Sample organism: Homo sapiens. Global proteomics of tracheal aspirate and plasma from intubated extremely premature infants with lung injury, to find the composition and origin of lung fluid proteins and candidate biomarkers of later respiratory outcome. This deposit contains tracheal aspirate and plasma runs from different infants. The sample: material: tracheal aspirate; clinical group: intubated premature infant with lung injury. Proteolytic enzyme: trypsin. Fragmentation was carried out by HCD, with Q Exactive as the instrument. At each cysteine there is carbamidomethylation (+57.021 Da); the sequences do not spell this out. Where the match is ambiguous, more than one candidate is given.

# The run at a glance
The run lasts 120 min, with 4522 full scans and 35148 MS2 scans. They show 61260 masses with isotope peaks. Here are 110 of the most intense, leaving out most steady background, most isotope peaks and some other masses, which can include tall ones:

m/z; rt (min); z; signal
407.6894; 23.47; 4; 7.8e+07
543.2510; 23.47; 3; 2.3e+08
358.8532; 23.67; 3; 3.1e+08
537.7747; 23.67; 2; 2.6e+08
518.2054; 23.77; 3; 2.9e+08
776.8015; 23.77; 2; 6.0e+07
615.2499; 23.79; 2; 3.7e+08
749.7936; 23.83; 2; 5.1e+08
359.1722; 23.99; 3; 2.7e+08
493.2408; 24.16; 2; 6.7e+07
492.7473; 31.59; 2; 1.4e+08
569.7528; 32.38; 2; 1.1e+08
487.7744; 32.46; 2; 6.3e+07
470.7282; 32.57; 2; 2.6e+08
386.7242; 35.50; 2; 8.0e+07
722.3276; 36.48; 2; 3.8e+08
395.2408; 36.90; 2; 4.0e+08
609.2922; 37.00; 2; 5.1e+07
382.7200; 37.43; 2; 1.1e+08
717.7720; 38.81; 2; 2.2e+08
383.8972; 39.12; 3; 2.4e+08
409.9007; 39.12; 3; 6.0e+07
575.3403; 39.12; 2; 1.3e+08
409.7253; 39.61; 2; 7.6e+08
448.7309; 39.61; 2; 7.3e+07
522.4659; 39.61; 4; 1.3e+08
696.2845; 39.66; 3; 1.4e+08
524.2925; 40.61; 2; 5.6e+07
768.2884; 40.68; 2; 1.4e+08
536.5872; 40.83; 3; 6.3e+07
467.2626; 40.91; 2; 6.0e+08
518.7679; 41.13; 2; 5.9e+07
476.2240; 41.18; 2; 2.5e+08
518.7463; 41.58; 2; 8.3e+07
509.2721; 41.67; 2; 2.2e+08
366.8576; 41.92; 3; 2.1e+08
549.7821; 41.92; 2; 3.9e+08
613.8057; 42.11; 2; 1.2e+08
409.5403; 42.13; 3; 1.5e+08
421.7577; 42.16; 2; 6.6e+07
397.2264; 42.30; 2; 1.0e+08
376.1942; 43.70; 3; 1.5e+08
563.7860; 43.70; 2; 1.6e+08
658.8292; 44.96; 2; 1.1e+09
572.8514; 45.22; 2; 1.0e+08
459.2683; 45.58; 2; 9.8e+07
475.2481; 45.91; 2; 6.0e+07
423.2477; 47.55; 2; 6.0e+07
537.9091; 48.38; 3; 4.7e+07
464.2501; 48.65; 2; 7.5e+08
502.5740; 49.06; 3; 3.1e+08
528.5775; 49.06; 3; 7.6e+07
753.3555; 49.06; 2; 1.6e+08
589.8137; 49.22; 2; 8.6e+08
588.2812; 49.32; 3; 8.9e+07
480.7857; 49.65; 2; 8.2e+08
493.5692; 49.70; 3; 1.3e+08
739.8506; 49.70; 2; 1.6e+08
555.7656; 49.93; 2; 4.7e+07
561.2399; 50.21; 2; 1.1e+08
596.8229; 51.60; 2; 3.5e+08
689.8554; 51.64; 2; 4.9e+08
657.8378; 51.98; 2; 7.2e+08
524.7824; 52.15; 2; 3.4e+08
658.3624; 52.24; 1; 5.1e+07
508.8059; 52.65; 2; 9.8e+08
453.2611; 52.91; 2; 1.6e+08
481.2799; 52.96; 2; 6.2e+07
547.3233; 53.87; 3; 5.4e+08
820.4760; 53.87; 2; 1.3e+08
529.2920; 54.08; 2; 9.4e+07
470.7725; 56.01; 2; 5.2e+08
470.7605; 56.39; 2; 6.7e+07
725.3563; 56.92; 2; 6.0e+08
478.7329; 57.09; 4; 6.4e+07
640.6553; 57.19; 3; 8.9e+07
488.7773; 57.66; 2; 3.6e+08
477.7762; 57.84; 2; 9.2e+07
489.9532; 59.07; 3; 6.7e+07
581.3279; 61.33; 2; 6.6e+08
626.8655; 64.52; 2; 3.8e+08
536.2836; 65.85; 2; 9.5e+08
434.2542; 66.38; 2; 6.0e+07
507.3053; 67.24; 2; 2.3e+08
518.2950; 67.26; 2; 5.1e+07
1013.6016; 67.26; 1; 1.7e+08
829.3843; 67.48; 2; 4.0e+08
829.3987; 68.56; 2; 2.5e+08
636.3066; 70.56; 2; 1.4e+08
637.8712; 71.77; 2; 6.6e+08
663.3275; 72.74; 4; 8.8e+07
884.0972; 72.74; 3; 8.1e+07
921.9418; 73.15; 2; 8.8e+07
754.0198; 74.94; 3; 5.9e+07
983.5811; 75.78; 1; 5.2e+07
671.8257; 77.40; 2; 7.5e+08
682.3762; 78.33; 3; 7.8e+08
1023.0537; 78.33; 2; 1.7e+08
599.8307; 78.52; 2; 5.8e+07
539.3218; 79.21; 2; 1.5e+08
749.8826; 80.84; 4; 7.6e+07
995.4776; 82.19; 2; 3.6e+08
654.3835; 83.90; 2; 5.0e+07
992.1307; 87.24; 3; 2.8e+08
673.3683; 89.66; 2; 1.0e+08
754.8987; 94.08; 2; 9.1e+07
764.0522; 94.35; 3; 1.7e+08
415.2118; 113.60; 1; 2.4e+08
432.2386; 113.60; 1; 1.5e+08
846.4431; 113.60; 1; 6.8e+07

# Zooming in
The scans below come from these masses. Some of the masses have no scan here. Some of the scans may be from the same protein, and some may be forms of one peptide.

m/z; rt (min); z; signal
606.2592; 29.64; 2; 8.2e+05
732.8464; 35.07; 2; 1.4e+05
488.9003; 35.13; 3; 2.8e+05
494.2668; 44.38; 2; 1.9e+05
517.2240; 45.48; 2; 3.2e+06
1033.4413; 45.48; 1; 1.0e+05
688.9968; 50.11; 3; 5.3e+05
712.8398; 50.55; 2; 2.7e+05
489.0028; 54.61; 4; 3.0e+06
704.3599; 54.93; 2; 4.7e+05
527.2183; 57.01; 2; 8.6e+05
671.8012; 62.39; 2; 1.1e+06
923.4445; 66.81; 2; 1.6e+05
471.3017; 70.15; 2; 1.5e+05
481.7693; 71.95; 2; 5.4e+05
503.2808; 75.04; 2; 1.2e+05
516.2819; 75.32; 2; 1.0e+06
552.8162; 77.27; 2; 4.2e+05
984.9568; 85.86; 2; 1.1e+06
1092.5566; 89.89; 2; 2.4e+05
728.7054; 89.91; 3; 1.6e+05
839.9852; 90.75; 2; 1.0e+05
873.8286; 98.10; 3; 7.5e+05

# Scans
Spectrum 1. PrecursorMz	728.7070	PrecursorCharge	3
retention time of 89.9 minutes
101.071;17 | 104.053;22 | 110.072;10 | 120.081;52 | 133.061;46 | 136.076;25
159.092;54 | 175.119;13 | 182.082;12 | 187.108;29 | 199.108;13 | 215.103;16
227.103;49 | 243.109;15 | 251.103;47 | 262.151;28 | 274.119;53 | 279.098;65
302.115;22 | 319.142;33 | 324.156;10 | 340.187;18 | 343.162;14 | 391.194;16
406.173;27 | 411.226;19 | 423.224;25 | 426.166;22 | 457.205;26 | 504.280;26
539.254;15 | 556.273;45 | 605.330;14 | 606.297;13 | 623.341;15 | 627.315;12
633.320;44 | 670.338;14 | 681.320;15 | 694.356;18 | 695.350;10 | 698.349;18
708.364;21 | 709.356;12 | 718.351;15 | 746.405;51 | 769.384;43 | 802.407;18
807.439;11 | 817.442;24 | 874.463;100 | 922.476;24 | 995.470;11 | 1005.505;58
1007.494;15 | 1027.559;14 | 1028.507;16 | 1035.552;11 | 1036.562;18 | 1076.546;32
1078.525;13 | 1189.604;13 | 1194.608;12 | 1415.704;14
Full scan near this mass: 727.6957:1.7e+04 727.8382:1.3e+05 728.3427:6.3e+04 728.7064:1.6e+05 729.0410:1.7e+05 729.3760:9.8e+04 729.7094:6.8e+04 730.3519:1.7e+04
Suggested sequence: DVQNVAAAPELAMGALELESR - 99%
Protein: Sulfhydryl oxidase 1 (QSOX1, O00391)
Annotated peaks: [(101.07, "Q immonium"), (104.05, "M immonium"), (175.12, "y1"), (187.11, "a2"), (199.11, "int. PE-28"), (215.10, "b2"), (227.10, "int. PE"), (243.11, "int. QN"), (262.15, "y2"), (340.19, "int. PEL"), (343.16, "b3"), (391.19, "y3"), (411.23, "int. APEL"), (457.21, "b4"), (504.28, "y4"), (556.27, "b5"), (627.32, "b6"), (633.32, "y5"), (681.32, "b7-17"), (698.35, "b7"), (708.36, "y13^2"), (746.41, "y6"), (769.38, "b8"), (817.44, "y7"), (874.46, "y8"), (995.47, "b10"), (1005.51, "y9"), (1076.55, "y10")]

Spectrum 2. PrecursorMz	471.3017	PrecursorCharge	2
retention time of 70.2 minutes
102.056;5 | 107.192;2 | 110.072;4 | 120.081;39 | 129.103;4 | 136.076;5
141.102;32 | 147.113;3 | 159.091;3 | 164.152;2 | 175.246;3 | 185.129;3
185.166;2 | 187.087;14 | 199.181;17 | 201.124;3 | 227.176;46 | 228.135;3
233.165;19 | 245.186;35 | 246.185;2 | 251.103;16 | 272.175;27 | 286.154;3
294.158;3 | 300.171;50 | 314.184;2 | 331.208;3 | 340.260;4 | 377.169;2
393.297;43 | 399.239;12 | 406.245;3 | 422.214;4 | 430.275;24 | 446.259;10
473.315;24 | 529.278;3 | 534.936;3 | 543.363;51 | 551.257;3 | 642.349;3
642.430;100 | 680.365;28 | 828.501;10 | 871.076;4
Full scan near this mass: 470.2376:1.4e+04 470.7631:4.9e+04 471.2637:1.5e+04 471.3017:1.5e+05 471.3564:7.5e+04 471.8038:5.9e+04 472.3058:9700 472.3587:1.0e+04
Suggested sequence: LWVLVVGR - 99%
Protein: Carboxypeptidase M (CPM, P14384)
Annotated peaks: [(159.09, "W immonium"), (272.18, "a2"), (286.15, "int. WV"), (300.17, "b2"), (314.18, "y3-17"), (331.21, "y3"), (399.24, "b3"), (406.25, "y7-17^2"), (430.28, "y4"), (543.36, "y5"), (642.43, "y6"), (828.50, "y7")]

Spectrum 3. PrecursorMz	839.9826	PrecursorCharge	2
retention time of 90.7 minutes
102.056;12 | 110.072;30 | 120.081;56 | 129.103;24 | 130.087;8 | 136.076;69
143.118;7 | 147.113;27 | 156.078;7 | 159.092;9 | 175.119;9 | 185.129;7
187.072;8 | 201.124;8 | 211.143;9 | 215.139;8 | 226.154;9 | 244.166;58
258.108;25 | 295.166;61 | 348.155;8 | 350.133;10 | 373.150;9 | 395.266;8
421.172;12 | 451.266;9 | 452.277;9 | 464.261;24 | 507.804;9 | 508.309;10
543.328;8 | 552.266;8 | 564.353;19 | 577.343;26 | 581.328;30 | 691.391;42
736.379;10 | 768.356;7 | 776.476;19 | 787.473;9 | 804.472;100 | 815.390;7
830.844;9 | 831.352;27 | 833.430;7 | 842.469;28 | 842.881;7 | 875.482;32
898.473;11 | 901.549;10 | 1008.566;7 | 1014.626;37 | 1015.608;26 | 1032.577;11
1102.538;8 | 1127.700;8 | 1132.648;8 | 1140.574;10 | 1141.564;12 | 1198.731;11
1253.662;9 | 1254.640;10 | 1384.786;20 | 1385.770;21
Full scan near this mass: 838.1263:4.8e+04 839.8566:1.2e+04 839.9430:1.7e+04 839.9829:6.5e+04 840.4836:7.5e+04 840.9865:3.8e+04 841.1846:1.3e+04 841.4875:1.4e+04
Suggested sequence: ALHAAIGGIPLLAGEYI - 99%
Protein: Napsin-A (NAPSA, O96009)
Annotated peaks: [(102.06, "E immonium"), (110.07, "H immonium"), (136.08, "Y immonium"), (185.13, "b2"), (187.07, "int. GE"), (211.14, "int. IP"), (258.11, "int. AGE"), (295.17, "y2"), (350.13, "int. GEY"), (395.27, "int. PLLA"), (421.17, "int. AGEY"), (451.27, "b10^2"), (464.26, "b5"), (507.80, "b11^2"), (508.31, "b11^2+i"), (552.27, "y5"), (564.35, "b12^2"), (577.34, "b6"), (581.33, "int. PLLAGE"), (691.39, "b8"), (776.48, "a9"), (804.47, "b9"), (875.48, "y8"), (1014.63, "b11"), (1127.70, "b12"), (1198.73, "b13"), (1384.79, "b15")]

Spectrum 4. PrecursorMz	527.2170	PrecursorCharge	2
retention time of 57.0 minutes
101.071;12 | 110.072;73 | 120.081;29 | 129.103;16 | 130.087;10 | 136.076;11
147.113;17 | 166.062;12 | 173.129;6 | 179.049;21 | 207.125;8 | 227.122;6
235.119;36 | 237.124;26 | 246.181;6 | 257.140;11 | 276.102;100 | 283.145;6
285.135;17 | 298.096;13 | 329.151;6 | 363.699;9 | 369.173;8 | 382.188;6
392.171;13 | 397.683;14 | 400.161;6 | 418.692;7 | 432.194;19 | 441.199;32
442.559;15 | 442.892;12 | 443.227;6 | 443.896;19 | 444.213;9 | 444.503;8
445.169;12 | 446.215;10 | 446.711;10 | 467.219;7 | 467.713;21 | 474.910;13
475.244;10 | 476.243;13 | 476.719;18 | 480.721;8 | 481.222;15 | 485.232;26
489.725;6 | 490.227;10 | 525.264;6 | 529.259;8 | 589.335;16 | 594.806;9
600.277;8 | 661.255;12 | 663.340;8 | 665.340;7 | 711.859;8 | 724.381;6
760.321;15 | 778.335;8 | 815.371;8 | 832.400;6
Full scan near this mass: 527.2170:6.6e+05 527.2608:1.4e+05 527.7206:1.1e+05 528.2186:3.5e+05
Suggested sequence: CHFFSVPC - 95%
Protein: Napsin-A (NAPSA, O96009)
Annotated peaks: [(110.07, "H immonium"), (120.08, "F immonium"), (179.05, "y1"), (276.10, "y2"), (298.10, "b2"), (445.17, "b3"), (661.26, "b5-18"), (760.32, "b6-18"), (778.34, "b6")]

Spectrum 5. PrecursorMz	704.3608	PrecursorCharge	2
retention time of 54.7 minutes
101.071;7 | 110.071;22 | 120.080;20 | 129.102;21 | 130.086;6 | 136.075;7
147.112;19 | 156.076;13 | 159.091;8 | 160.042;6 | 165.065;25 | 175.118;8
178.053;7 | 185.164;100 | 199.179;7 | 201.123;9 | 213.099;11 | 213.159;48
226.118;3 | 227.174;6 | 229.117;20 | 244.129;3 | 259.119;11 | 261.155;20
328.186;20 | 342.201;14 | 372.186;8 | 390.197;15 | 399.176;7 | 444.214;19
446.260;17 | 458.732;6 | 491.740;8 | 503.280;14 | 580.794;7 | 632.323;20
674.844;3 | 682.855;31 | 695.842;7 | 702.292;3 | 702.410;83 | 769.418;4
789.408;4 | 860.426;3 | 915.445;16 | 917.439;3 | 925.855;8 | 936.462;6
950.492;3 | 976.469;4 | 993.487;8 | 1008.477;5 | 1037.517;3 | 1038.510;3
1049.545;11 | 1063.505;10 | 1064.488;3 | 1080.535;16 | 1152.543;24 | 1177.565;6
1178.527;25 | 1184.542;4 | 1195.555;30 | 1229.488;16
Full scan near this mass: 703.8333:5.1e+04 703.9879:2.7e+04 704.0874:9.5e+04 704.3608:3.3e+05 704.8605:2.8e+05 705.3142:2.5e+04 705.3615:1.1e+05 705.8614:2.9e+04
Suggested sequence: VLDSGFR(cit)EIENK - 90%
Protein: Polymeric immunoglobulin receptor (PIGR, P01833)
Annotated peaks: [(120.08, "F immonium"), (129.10, "y1-18"), (130.09, "y1-17"), (147.11, "y1"), (185.16, "a2"), (201.12, "int. LD-28"), (213.16, "b2"), (229.12, "int. LD"), (244.13, "y2-17"), (261.16, "y2"), (328.19, "b3"), (372.19, "y3-18"), (390.20, "y3"), (444.21, "b8-18^2"), (503.28, "y4"), (632.32, "y5"), (695.84, "parent-17^2"), (789.41, "y6"), (976.47, "y8-17"), (993.49, "y8"), (1063.51, "y9-17"), (1080.54, "y9"), (1178.53, "y10-17"), (1195.56, "y10")]

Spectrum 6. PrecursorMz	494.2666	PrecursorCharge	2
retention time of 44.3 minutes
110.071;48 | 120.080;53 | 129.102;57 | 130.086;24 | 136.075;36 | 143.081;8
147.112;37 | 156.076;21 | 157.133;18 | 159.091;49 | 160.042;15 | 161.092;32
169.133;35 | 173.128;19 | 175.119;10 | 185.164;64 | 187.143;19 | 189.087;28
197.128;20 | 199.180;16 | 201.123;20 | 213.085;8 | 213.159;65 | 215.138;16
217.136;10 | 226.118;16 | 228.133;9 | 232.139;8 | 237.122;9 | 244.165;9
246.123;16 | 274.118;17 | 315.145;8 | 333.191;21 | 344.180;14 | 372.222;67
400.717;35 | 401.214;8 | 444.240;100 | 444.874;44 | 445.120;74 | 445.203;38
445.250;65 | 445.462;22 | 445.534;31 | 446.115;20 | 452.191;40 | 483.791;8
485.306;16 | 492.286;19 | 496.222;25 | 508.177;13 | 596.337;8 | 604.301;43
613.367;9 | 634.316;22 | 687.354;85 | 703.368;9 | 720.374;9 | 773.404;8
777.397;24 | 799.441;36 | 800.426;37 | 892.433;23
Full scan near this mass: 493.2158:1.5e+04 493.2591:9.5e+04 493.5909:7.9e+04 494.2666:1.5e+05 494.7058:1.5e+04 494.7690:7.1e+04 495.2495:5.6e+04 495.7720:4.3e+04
Suggested sequence: TSWQIPQK - 99%
Protein: C-C motif chemokine 18 (CCL18, P55774)
Annotated peaks: [(129.10, "y1-18"), (130.09, "y1-17"), (147.11, "y1"), (159.09, "W immonium"), (161.09, "a2"), (189.09, "b2"), (372.22, "y3"), (485.31, "y4"), (596.34, "y5-17"), (613.37, "y5"), (799.44, "y6")]

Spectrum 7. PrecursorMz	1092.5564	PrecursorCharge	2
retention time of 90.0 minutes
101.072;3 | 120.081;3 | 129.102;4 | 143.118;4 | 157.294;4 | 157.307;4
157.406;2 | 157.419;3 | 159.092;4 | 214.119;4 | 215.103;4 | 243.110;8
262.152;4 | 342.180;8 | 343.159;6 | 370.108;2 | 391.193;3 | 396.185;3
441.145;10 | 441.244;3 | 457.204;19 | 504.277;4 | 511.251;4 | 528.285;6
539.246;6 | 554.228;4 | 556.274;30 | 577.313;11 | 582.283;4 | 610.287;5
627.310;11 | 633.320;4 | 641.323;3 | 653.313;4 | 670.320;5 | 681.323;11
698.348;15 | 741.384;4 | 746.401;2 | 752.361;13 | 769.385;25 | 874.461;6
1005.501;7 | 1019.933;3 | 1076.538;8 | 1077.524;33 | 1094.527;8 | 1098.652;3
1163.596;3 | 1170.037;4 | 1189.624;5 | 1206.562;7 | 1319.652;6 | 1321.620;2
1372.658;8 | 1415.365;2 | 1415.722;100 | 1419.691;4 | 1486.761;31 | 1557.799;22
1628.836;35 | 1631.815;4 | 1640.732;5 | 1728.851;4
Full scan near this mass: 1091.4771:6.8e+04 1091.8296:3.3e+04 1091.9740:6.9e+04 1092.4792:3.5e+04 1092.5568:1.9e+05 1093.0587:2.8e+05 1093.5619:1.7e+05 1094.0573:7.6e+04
Same neutral mass as scan 1, at another charge and at about the same time. The peaks in common include scan 1's y2, y3, y4, y5, y6, y8, y9 and y10.
Suggested sequence: DVQNVAAAPELAMGALELESR - 99%
Protein: Sulfhydryl oxidase 1 (QSOX1, O00391)
Annotated peaks: [(101.07, "Q immonium"), (214.12, "int. NV"), (215.10, "b2"), (243.11, "int. QN"), (262.15, "y2"), (342.18, "int. VQN"), (343.16, "b3"), (391.19, "y3"), (441.24, "int. VQNV"), (457.20, "b4"), (504.28, "y4"), (539.25, "b5-17"), (556.27, "b5"), (610.29, "b6-17"), (627.31, "b6"), (633.32, "y5"), (681.32, "b7-17"), (698.35, "b7"), (741.38, "a8"), (746.40, "y6"), (752.36, "b8-17"), (769.39, "b8"), (874.46, "y8"), (1005.50, "y9"), (1076.54, "y10"), (1189.62, "y11"), (1415.72, "y13"), (1486.76, "y14"), (1557.80, "y15"), (1628.84, "y16")]

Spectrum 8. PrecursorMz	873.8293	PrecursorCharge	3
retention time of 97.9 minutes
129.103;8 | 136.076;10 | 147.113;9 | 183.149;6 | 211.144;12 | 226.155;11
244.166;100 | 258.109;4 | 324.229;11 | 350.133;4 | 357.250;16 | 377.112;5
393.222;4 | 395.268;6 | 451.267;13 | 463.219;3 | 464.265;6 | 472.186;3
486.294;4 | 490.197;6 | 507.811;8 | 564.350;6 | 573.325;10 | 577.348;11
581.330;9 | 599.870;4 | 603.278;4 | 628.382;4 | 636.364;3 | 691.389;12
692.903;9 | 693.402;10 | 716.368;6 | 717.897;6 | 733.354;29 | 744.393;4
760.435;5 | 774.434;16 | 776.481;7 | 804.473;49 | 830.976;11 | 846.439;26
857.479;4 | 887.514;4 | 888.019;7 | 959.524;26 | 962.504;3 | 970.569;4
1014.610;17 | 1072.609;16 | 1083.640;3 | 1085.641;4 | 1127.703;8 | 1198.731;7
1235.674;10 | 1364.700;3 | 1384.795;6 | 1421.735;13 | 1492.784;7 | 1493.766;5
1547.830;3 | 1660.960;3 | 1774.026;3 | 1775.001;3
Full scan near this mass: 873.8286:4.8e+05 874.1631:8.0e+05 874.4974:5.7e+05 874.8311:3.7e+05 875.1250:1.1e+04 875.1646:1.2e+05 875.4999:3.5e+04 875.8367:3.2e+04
Relative to scan 3, the neutral mass is about 940.52 Da heavier. Shared peaks include scan 3's b9, b10^2, b11, b11^2, b12, b12^2, b13 and b15. Shifted by that mass: scan 3's y2 to 1235.67 (y10 here), y5 to 1492.78 (y13 here).
Suggested sequence: ALHAAIGGIPLLAGEYIILCSEIPK - 99%
Protein: Napsin-A (NAPSA, O96009)
Annotated peaks: [(129.10, "y1-18"), (136.08, "Y immonium"), (147.11, "y1"), (183.15, "int. IP-28"), (211.14, "int. IP"), (226.16, "y2-18"), (244.17, "y2"), (258.11, "int. AGE"), (324.23, "int. IPL"), (350.13, "int. GEY"), (357.25, "y3"), (377.11, "int. CSE"), (393.22, "b4"), (395.27, "int. PLLA"), (451.27, "b10^2"), (463.22, "int. GEYI"), (464.27, "b5"), (486.29, "y4"), (490.20, "int. LCSE"), (507.81, "b11^2"), (564.35, "b12^2"), (573.33, "y5"), (577.35, "b6"), (581.33, "int. PLLAGE"), (599.87, "b13^2"), (628.38, "b14^2"), (691.39, "b8"), (692.90, "b15^2"), (693.40, "b15^2+i"), (733.35, "y6"), (774.43, "b16^2"), (776.48, "a9"), (804.47, "b9"), (830.98, "b17^2"), (846.44, "y7"), (887.51, "b18^2"), (888.02, "b18^2+i"), (959.52, "y8"), (1014.61, "b11"), (1072.61, "y9"), (1127.70, "b12"), (1198.73, "b13"), (1235.67, "y10"), (1384.80, "b15"), (1421.74, "y12"), (1492.78, "y13"), (1774.03, "b18")]

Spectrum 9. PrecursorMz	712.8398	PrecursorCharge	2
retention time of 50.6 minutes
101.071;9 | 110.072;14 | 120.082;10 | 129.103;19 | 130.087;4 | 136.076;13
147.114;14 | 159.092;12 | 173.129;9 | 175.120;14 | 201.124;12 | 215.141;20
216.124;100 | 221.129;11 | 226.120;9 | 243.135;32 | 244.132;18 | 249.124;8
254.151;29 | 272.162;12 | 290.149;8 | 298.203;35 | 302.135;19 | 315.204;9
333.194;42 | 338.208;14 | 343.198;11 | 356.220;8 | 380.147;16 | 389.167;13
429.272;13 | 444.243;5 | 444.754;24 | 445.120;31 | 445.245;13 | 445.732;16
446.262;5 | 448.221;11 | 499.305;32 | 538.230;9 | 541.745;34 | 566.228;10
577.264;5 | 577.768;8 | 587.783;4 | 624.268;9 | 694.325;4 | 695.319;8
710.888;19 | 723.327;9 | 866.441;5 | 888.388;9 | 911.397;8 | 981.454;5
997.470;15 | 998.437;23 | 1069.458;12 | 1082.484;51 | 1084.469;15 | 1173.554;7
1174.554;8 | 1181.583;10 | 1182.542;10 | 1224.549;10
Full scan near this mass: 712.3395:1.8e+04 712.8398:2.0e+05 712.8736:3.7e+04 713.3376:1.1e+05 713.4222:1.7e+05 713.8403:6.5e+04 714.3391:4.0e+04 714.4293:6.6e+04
Suggested sequence: ELLASGMVDNM(ox)TK - 98%
Protein: Leukocyte elastase inhibitor (SERPINB1, P30740)
Annotated peaks: [(129.10, "y1-18"), (130.09, "y1-17"), (147.11, "y1"), (215.14, "a2"), (243.14, "b2"), (338.21, "b3-18"), (356.22, "b3"), (445.25, "y4-64"), (624.27, "y5"), (723.33, "y6"), (911.40, "y8"), (998.44, "y9"), (1069.46, "y10"), (1182.54, "y11")]

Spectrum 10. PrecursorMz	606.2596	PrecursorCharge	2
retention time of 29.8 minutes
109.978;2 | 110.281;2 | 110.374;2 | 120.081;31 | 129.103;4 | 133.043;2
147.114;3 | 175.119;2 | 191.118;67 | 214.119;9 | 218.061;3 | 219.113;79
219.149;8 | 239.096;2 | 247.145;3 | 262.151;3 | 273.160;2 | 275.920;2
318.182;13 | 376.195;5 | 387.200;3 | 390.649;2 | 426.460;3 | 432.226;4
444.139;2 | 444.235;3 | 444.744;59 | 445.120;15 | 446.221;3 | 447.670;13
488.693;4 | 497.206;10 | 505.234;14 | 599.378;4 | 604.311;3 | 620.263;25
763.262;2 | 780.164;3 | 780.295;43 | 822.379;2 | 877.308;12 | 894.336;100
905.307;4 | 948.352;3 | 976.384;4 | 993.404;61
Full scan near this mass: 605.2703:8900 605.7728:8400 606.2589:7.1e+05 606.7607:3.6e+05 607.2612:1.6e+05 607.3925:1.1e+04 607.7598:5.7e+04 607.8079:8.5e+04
Suggested sequence: AFVNCDENSR - 99%
Protein: Polymeric immunoglobulin receptor (PIGR, P01833)
Annotated peaks: [(120.08, "F immonium"), (133.04, "C(cam) immonium"), (175.12, "y1"), (191.12, "a2"), (214.12, "int. VN"), (219.11, "b2"), (219.15, "int. FV-28"), (247.15, "int. FV"), (262.15, "y2"), (318.18, "b3"), (376.20, "y3"), (390.65, "y6^2"), (432.23, "b4"), (447.67, "y7^2"), (488.69, "y8-17^2"), (497.21, "y8^2"), (505.23, "y4"), (620.26, "y5"), (763.26, "y6-17"), (780.30, "y6"), (877.31, "y7-17"), (894.34, "y7"), (976.38, "y8-17"), (993.40, "y8")]

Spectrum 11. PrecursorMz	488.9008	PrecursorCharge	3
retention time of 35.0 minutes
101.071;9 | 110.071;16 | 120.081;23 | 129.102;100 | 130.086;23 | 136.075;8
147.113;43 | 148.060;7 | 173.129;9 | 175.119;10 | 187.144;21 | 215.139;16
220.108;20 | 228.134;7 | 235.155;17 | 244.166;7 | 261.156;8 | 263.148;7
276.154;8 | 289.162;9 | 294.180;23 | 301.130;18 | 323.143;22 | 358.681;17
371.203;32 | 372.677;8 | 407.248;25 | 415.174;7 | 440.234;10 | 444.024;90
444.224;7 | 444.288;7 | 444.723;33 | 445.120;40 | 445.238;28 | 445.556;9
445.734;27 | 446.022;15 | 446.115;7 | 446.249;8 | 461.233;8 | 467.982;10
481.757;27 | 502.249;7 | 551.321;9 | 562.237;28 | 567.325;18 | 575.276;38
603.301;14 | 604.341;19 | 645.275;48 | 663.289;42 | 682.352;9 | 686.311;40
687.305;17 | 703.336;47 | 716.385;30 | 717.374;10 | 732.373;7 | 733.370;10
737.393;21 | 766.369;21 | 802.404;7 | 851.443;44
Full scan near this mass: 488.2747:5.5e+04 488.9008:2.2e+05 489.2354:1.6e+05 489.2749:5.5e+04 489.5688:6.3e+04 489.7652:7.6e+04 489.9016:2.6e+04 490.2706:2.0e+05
Suggested sequence: HYGGFTVQNEANK - 99%
Protein: Fibrinogen beta chain (FGB, P02675)
Annotated peaks: [(101.07, "Q immonium"), (110.07, "H immonium"), (120.08, "F immonium"), (129.10, "y1-18"), (130.09, "y1-17"), (136.08, "Y immonium"), (147.11, "y1"), (261.16, "y2"), (301.13, "b2"), (323.14, "b6-18^2"), (372.68, "b7-18^2"), (415.17, "b4"), (461.23, "y4"), (562.24, "b5"), (575.28, "y5"), (645.28, "b6-18"), (663.29, "b6"), (686.31, "y6-17"), (703.34, "y6"), (802.40, "y7")]

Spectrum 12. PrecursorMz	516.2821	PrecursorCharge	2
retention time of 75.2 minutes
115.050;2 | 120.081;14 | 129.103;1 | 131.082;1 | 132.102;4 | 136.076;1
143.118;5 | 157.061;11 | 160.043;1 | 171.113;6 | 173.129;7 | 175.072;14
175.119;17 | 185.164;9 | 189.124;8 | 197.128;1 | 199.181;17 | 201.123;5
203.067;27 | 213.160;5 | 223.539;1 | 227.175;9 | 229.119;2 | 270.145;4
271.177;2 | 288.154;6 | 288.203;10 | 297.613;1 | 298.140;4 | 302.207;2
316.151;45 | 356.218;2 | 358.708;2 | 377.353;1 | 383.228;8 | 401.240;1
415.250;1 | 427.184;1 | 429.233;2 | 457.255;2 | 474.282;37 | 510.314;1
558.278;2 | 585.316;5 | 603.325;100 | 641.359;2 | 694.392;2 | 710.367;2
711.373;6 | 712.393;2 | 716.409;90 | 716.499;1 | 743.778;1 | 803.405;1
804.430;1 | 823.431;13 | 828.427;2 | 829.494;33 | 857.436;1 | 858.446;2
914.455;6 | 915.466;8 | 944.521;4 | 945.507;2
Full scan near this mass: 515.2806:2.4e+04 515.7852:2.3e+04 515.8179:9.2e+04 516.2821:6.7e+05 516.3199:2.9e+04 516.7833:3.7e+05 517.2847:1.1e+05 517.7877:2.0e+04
Suggested sequence: SDLIKHYR - 99%
Protein: Zinc finger protein 436 (ZNF436, Q9C0F3)
Annotated peaks: [(136.08, "Y immonium"), (175.07, "a2"), (175.12, "y1"), (203.07, "b2"), (288.15, "a3"), (298.14, "b3-18"), (316.15, "b3"), (358.71, "y5^2"), (415.25, "y6^2"), (429.23, "b4"), (585.32, "y4-18"), (603.33, "y4"), (694.39, "b6"), (716.41, "y5"), (829.49, "y6"), (857.44, "b7"), (944.52, "y7")]

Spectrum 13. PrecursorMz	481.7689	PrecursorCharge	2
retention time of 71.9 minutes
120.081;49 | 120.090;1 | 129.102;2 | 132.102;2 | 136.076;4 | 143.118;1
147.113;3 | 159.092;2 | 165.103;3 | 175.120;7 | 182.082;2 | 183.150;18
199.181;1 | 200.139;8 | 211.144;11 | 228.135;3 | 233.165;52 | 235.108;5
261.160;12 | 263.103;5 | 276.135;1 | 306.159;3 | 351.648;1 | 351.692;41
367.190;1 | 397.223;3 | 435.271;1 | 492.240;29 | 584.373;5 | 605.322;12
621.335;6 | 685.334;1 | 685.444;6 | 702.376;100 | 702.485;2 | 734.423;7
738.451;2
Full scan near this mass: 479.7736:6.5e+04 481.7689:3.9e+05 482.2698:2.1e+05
Suggested sequence: FLPLWMR - 99%
Protein: Sodium-dependent phosphate transport protein 2B (SLC34A2, O95436)
Annotated peaks: [(120.08, "F immonium"), (159.09, "W immonium"), (175.12, "y1"), (183.15, "int. LP-28"), (211.14, "int. LP"), (233.17, "a2"), (261.16, "b2"), (306.16, "y2"), (351.69, "y5^2"), (397.22, "int. PLW"), (492.24, "y3"), (605.32, "y4"), (702.38, "y5")]

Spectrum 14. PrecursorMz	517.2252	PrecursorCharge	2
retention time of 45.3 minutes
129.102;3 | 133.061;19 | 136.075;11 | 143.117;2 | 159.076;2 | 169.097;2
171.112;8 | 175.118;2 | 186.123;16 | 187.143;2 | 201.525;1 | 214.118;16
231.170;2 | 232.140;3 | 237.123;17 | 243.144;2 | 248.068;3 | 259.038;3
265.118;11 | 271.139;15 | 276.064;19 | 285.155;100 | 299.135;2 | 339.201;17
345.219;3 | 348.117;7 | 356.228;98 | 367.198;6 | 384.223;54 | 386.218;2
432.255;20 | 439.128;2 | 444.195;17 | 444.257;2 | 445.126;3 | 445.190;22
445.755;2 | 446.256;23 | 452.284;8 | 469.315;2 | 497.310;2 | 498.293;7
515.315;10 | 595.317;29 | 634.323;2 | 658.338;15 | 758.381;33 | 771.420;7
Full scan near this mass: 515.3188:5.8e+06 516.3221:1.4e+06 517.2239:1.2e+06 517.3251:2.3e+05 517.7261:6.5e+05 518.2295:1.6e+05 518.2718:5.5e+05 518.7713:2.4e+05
Suggested sequence: DCYYSIGR - 99%
Protein: Carboxypeptidase M (CPM, P14384)
Annotated peaks: [(136.08, "Y immonium"), (175.12, "y1"), (232.14, "y2"), (248.07, "a2"), (276.06, "b2"), (345.22, "y3"), (432.26, "y4"), (439.13, "b3"), (595.32, "y5"), (758.38, "y6")]

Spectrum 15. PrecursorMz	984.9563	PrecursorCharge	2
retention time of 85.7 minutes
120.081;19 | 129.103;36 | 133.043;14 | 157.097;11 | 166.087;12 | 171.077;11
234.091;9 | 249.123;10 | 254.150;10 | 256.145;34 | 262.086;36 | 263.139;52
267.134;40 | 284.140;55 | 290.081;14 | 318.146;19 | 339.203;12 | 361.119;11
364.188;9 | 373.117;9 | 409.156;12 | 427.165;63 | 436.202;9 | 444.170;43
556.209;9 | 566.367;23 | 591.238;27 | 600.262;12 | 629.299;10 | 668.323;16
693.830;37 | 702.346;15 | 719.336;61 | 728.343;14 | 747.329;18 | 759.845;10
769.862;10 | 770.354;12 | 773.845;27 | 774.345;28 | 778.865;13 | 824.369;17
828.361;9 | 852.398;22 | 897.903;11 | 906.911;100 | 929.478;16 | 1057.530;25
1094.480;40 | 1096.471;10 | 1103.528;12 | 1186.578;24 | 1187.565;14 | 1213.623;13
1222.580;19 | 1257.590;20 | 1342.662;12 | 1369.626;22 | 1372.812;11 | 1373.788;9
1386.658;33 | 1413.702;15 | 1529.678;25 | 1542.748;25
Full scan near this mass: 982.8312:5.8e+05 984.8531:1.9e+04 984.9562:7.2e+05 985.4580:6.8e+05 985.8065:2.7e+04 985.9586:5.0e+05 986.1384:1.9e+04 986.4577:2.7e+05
Suggested sequence: GVPWCFKPLQEAECTF - 99%
Protein: Trefoil factor 3 (TFF3, Q07654)
Annotated peaks: [(120.08, "F immonium"), (129.10, "a2"), (133.04, "C(cam) immonium"), (157.10, "b2"), (166.09, "y1"), (249.12, "y2-18"), (254.15, "b3"), (267.13, "y2"), (339.20, "int. PLQ"), (361.12, "int. AEC"), (409.16, "y3-18"), (427.17, "y3"), (436.20, "int. CFK"), (444.17, "int. PWC"), (556.21, "y4"), (591.24, "int. PWCF"), (600.26, "b5"), (668.32, "int. PLQEAE"), (719.34, "a6"), (747.33, "b6"), (897.90, "y14-18^2"), (906.91, "y14^2"), (1094.48, "y9"), (1213.62, "b10"), (1222.58, "y10"), (1342.66, "b11"), (1413.70, "b12"), (1529.68, "y12"), (1542.75, "b13")]

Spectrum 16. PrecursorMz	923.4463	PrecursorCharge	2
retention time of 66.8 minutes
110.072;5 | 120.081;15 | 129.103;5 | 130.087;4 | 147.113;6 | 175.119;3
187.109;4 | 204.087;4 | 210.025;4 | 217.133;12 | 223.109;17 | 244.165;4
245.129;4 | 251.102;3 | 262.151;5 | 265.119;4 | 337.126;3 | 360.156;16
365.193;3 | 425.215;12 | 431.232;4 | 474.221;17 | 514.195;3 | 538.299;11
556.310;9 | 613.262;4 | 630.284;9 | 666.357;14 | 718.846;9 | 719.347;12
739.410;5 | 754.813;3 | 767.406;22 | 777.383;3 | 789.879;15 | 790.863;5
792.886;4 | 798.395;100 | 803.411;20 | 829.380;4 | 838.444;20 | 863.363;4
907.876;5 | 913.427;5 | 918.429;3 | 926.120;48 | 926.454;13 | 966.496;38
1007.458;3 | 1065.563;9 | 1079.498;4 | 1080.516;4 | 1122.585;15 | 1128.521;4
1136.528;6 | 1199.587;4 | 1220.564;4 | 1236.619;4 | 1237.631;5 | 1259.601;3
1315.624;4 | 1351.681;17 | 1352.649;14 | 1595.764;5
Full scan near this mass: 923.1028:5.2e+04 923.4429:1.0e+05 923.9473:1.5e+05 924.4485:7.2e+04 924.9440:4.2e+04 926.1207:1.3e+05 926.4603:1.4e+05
Suggested sequence: SYPFDNGVQATGALYSR - 99%
Protein: Carboxypeptidase M (CPM, P14384)
Annotated peaks: [(120.08, "F immonium"), (175.12, "y1"), (223.11, "a2"), (245.13, "y2-17"), (251.10, "b2"), (262.15, "y2"), (360.16, "int. PFD"), (425.22, "y3"), (538.30, "y4"), (630.28, "int. PFDNGV"), (666.36, "y6"), (767.41, "y7"), (789.88, "y15-17^2"), (798.40, "y15^2"), (838.44, "y8"), (863.36, "b8-17"), (966.50, "y9"), (1065.56, "y10"), (1122.59, "y11"), (1236.62, "y12"), (1237.63, "y12+i"), (1351.68, "y13"), (1595.76, "y15")]

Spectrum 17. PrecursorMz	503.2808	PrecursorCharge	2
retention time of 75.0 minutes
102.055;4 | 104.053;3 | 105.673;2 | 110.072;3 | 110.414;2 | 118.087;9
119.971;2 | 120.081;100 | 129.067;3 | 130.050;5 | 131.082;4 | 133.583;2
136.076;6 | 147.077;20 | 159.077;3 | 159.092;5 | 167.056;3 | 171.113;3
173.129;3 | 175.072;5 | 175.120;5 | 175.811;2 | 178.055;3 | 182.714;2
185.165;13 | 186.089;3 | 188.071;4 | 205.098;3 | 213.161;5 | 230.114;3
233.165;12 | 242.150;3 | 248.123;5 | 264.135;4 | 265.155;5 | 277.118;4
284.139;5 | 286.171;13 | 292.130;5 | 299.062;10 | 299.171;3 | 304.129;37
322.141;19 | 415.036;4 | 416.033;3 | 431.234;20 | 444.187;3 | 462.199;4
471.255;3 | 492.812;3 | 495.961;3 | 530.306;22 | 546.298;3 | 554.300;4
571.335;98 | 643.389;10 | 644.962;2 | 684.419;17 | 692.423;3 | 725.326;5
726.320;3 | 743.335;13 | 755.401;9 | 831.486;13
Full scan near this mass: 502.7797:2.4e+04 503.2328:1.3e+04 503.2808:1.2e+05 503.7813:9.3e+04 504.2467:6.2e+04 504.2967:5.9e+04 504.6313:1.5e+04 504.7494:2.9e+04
Suggested sequence: SSFLPWIR - 90%
Protein: Cathepsin G (CTSG, P08311)
Annotated peaks: [(120.08, "F immonium"), (147.08, "a2"), (159.09, "W immonium"), (175.07, "b2"), (175.12, "y1"), (284.14, "int. PW"), (286.17, "y4^2"), (304.13, "b3-18"), (322.14, "b3"), (554.30, "y4-17"), (571.34, "y4"), (684.42, "y5"), (831.49, "y6")]

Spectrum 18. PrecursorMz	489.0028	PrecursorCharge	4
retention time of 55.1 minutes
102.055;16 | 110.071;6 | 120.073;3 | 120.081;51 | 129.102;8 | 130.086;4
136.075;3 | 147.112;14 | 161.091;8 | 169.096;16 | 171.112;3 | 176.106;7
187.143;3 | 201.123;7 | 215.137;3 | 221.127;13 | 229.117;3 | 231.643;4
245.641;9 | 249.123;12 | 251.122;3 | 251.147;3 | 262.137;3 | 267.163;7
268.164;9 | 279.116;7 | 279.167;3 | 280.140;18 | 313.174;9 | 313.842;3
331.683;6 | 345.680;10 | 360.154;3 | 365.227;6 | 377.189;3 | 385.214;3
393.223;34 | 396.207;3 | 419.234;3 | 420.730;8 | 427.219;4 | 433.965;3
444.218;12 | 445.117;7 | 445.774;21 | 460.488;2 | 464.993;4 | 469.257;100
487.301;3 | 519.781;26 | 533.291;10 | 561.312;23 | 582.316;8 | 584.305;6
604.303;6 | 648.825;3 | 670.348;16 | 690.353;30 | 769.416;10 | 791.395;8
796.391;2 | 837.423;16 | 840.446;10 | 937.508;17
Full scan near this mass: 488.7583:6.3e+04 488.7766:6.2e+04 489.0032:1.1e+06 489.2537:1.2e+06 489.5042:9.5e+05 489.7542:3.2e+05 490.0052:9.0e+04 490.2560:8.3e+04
Suggested sequence: TIM(ox)KQINSSISGN(deam)LWDK at M+1 - 15%; TIM(ox)KQIN(deam)SSISGNLWDK at M+1 - 15%
Protein: Di-N-acetylchitobiase (CTBS, Q01459), if the peptide is right
Annotated peaks (best match): [(129.10, "y1-18"), (130.09, "y1-17"), (147.11, "y1"), (187.14, "a2"), (215.14, "b2"), (245.64, "b4^2"), (262.14, "y2"), (561.31, "y4"), (837.42, "b15-17^2")]

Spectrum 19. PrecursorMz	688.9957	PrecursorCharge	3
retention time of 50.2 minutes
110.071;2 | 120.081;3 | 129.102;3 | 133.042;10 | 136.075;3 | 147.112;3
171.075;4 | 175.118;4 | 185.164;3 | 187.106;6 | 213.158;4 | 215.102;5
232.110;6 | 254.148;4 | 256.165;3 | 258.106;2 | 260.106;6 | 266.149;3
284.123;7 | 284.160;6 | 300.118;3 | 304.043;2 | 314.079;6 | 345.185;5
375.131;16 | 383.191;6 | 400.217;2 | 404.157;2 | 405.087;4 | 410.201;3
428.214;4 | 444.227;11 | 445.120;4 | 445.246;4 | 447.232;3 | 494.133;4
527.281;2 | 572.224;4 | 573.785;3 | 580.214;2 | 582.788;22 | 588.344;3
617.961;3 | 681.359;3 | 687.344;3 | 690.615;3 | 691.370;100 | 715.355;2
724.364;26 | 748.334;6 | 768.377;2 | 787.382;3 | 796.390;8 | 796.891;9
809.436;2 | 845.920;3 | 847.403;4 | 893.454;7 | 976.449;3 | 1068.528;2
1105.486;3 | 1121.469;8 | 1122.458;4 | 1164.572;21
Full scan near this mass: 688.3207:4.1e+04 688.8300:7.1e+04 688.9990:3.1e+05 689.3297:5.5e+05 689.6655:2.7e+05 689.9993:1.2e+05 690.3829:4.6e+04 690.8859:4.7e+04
Suggested sequence: no confident match

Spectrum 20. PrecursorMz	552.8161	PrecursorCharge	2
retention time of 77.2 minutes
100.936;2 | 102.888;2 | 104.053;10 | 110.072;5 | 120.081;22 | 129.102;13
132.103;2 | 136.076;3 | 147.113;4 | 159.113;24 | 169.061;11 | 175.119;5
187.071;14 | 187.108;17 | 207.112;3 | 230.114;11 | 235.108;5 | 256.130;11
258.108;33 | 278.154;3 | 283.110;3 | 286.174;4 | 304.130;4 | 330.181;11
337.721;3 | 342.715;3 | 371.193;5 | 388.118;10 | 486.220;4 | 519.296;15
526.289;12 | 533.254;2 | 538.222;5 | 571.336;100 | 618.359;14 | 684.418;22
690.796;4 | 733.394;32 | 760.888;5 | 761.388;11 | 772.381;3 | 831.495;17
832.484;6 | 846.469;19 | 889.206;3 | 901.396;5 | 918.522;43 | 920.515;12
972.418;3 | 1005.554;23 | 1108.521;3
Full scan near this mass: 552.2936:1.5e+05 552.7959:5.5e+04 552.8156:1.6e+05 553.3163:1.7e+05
Relative to scan 17, this peptide measures about 99.07 Da heavier. Shared peaks include that scan's y1, y4, y4^2, y5 and y6.
Suggested sequence: VSSFLPWIR - 99%
Protein: Cathepsin G (CTSG, P08311)
Annotated peaks: [(120.08, "F immonium"), (159.11, "a2"), (175.12, "y1"), (187.11, "b2"), (207.11, "int. SF-28"), (235.11, "int. SF"), (256.13, "b3-18"), (286.17, "y4^2"), (342.72, "y5^2"), (571.34, "y4"), (684.42, "y5"), (831.50, "y6"), (918.52, "y7"), (1005.55, "y8")]

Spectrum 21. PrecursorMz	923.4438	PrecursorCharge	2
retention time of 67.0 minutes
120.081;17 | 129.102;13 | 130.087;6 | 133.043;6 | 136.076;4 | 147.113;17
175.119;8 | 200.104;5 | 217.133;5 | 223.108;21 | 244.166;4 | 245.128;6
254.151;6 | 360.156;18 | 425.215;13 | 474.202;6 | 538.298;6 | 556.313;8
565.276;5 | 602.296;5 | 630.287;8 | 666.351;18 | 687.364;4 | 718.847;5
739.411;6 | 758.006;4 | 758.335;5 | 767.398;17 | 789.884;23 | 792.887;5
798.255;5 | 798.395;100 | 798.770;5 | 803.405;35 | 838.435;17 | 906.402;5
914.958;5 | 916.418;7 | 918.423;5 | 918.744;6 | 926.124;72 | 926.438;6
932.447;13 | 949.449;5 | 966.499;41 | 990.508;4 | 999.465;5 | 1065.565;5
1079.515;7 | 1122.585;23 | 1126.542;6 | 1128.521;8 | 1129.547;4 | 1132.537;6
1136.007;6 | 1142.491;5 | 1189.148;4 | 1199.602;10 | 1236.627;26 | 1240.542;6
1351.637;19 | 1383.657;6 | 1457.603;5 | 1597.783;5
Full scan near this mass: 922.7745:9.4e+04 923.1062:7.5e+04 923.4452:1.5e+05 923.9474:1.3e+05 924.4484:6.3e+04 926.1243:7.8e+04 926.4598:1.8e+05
Same precursor as scan 16 and at about the same time. Shared peaks include scan 16's y6, y7, y8, y9, y10, y11, y12 and y15^2.
Suggested sequence: SYPFDNGVQATGALYSR - 99%
Protein: Carboxypeptidase M (CPM, P14384)
Annotated peaks: [(120.08, "F immonium"), (136.08, "Y immonium"), (175.12, "y1"), (200.10, "int. QA"), (223.11, "a2"), (245.13, "y2-17"), (360.16, "int. PFD"), (425.22, "y3"), (538.30, "y4"), (630.29, "int. PFDNGV"), (666.35, "y6"), (767.40, "y7"), (789.88, "y15-17^2"), (798.40, "y15^2"), (838.44, "y8"), (966.50, "y9"), (1065.57, "y10"), (1122.59, "y11"), (1236.63, "y12"), (1351.64, "y13")]

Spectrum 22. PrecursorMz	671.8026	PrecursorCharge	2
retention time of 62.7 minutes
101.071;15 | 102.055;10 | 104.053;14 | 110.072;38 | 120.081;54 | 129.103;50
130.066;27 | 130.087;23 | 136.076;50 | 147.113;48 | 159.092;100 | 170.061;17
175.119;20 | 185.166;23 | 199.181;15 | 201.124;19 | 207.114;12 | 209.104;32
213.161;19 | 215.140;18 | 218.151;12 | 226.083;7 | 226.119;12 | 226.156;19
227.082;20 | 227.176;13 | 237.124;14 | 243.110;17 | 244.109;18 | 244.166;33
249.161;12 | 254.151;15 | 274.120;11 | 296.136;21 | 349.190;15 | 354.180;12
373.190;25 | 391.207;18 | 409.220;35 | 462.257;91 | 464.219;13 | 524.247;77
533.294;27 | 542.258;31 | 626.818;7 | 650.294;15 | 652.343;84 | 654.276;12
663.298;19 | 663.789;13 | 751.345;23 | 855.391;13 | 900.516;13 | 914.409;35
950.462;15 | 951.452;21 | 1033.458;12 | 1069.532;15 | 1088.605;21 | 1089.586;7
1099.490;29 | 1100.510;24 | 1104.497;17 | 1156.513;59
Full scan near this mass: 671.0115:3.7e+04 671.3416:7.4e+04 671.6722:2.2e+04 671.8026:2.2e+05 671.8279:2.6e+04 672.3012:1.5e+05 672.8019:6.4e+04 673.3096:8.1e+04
Suggested sequence: WGGQYTWDMAK - 99%
Protein: Fibrinogen beta chain (FGB, P02675)
Annotated peaks: [(101.07, "Q immonium"), (104.05, "M immonium"), (129.10, "y1-18"), (130.09, "y1-17"), (136.08, "Y immonium"), (147.11, "y1"), (159.09, "W immonium"), (201.12, "y2-17"), (218.15, "y2"), (243.11, "int. GGQ"), (244.11, "b2"), (349.19, "y3"), (464.22, "y4"), (650.29, "y5"), (751.35, "y6"), (914.41, "y7"), (1099.49, "y9"), (1156.51, "y10")]

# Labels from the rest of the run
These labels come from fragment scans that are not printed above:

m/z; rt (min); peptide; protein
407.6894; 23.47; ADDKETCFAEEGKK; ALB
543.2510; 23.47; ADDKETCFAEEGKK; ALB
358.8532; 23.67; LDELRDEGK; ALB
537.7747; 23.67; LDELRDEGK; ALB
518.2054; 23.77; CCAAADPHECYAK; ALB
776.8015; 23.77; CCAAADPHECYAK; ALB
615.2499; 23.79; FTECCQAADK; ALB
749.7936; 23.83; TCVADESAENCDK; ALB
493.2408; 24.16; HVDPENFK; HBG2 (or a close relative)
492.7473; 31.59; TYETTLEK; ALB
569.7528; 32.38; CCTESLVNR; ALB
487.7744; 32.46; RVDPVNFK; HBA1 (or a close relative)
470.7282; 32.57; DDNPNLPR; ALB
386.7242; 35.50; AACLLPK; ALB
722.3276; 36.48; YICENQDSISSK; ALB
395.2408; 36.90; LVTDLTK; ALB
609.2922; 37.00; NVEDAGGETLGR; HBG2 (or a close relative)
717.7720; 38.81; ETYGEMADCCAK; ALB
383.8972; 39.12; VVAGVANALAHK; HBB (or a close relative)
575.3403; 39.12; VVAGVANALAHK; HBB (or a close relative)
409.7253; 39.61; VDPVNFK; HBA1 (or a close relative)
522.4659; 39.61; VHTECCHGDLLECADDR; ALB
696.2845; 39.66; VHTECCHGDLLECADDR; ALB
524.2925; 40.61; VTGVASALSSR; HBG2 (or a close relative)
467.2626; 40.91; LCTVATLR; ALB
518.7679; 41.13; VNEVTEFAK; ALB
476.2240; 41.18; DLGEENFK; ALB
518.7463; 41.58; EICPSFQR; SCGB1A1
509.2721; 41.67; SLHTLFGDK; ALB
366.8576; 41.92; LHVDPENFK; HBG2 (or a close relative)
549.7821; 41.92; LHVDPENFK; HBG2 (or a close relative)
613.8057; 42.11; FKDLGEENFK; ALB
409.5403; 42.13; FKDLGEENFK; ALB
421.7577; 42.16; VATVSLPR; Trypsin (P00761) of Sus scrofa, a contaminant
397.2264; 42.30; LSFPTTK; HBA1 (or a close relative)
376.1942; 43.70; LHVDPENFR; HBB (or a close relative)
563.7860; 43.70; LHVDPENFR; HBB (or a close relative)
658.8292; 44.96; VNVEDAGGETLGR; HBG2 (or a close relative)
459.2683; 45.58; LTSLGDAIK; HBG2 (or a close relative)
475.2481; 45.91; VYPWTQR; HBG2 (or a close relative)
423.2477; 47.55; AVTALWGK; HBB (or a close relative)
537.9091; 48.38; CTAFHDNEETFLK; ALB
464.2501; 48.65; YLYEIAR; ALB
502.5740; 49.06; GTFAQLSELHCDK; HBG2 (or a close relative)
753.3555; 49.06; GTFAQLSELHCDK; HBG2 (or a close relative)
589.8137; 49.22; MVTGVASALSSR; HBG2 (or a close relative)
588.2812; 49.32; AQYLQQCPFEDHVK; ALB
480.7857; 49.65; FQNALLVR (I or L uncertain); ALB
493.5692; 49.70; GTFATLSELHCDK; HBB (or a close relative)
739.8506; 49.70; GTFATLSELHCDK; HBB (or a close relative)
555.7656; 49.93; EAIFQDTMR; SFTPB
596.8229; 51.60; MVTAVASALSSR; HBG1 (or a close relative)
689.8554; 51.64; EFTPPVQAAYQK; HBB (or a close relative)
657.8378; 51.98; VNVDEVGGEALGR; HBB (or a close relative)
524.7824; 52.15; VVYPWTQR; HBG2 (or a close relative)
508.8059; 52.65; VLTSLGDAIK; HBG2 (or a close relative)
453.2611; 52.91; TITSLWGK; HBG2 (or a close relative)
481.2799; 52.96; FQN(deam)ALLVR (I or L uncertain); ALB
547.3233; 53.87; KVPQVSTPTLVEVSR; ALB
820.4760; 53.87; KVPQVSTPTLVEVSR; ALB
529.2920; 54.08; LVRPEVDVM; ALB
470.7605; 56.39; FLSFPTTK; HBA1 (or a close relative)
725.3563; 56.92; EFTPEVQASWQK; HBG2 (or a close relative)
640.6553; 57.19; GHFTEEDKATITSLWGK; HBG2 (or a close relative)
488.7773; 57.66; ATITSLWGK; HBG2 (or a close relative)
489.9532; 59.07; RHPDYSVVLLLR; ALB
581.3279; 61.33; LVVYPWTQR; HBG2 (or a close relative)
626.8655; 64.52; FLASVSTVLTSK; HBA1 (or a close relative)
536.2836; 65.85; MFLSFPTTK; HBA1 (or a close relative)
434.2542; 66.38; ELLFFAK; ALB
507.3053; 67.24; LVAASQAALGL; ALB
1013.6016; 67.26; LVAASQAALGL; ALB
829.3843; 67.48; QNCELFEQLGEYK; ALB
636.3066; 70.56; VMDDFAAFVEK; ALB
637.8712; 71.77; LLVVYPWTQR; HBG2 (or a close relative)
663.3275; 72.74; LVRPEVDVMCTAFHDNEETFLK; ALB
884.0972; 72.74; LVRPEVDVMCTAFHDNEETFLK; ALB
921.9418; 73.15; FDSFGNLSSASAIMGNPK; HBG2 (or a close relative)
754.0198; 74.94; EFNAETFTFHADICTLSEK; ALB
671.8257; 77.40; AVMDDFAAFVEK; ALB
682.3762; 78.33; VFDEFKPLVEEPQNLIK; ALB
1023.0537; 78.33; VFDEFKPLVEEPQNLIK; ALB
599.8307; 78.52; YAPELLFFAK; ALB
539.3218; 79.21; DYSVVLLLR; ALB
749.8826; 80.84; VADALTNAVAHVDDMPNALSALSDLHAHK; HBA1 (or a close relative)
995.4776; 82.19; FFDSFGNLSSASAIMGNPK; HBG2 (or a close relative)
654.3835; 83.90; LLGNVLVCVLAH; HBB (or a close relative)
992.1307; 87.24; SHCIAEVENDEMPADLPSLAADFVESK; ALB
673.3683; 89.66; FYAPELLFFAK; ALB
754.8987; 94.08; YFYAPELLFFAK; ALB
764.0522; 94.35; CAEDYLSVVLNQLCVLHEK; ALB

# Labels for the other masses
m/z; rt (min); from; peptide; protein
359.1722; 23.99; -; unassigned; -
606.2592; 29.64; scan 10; AFVNCDENSR; PIGR
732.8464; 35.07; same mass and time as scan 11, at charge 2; HYGGFTVQNEANK; FGB
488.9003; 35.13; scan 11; HYGGFTVQNEANK; FGB
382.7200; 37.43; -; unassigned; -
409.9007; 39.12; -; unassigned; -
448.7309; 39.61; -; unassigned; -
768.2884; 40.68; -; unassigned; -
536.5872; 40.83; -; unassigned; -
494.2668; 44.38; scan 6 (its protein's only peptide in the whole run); TSWQIPQK; CCL18 (rests on one peptide)
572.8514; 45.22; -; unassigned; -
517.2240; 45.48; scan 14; DCYYSIGR; CPM
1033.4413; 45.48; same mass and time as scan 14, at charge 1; DCYYSIGR; CPM
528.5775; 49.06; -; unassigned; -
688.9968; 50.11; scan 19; unassigned; -
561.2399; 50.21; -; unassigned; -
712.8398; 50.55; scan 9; ELLASGMVDNM(ox)TK; SERPINB1
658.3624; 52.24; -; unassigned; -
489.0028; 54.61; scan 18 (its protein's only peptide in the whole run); TIM(ox)KQINSSISGN(deam)LWDK at M+1 (only a guess); CTBS, if the peptide is right (rests on one peptide)
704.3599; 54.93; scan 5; VLDSGFR(cit)EIENK; PIGR
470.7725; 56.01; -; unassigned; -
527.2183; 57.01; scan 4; CHFFSVPC; NAPSA
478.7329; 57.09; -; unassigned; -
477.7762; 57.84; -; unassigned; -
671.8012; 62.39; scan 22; WGGQYTWDMAK; FGB
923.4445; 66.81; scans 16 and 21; SYPFDNGVQATGALYSR; CPM
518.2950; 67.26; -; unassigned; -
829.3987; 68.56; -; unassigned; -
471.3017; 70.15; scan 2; LWVLVVGR; CPM
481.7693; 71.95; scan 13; FLPLWMR; SLC34A2
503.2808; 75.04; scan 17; SSFLPWIR; CTSG
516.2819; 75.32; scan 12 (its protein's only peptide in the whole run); SDLIKHYR; ZNF436 (rests on one peptide)
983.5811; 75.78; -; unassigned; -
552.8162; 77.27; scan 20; VSSFLPWIR; CTSG
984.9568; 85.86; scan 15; GVPWCFKPLQEAECTF; TFF3
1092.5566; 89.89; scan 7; DVQNVAAAPELAMGALELESR; QSOX1
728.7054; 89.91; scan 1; DVQNVAAAPELAMGALELESR; QSOX1
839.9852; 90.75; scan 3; ALHAAIGGIPLLAGEYI; NAPSA
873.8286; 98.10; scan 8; ALHAAIGGIPLLAGEYIILCSEIPK; NAPSA
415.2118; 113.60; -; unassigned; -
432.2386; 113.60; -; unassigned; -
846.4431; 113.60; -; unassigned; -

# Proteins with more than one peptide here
- Scans 2, 14, 16 and 21: 3 peptides of Carboxypeptidase M (CPM, P14384). These scans cover residues 57-64, 137-144 and 197-213 of its 443 residues.
- Scans 3, 4 and 8: 3 peptides of Napsin-A (NAPSA, O96009). These scans cover residues 109-116 and 298-322 of its 420 residues.
- Scans 5 and 10: 2 peptides of Polymeric immunoglobulin receptor (PIGR, P01833). These scans cover residues 516-525 and 586-597 of its 764 residues.
- Scans 11 and 22: 2 peptides of Fibrinogen beta chain (FGB, P02675). These scans cover residues 355-367 and 448-458 of its 491 residues.
- Scans 17 and 20: 2 peptides of Cathepsin G (CTSG, P08311). These scans cover residues 231-239 of its 255 residues.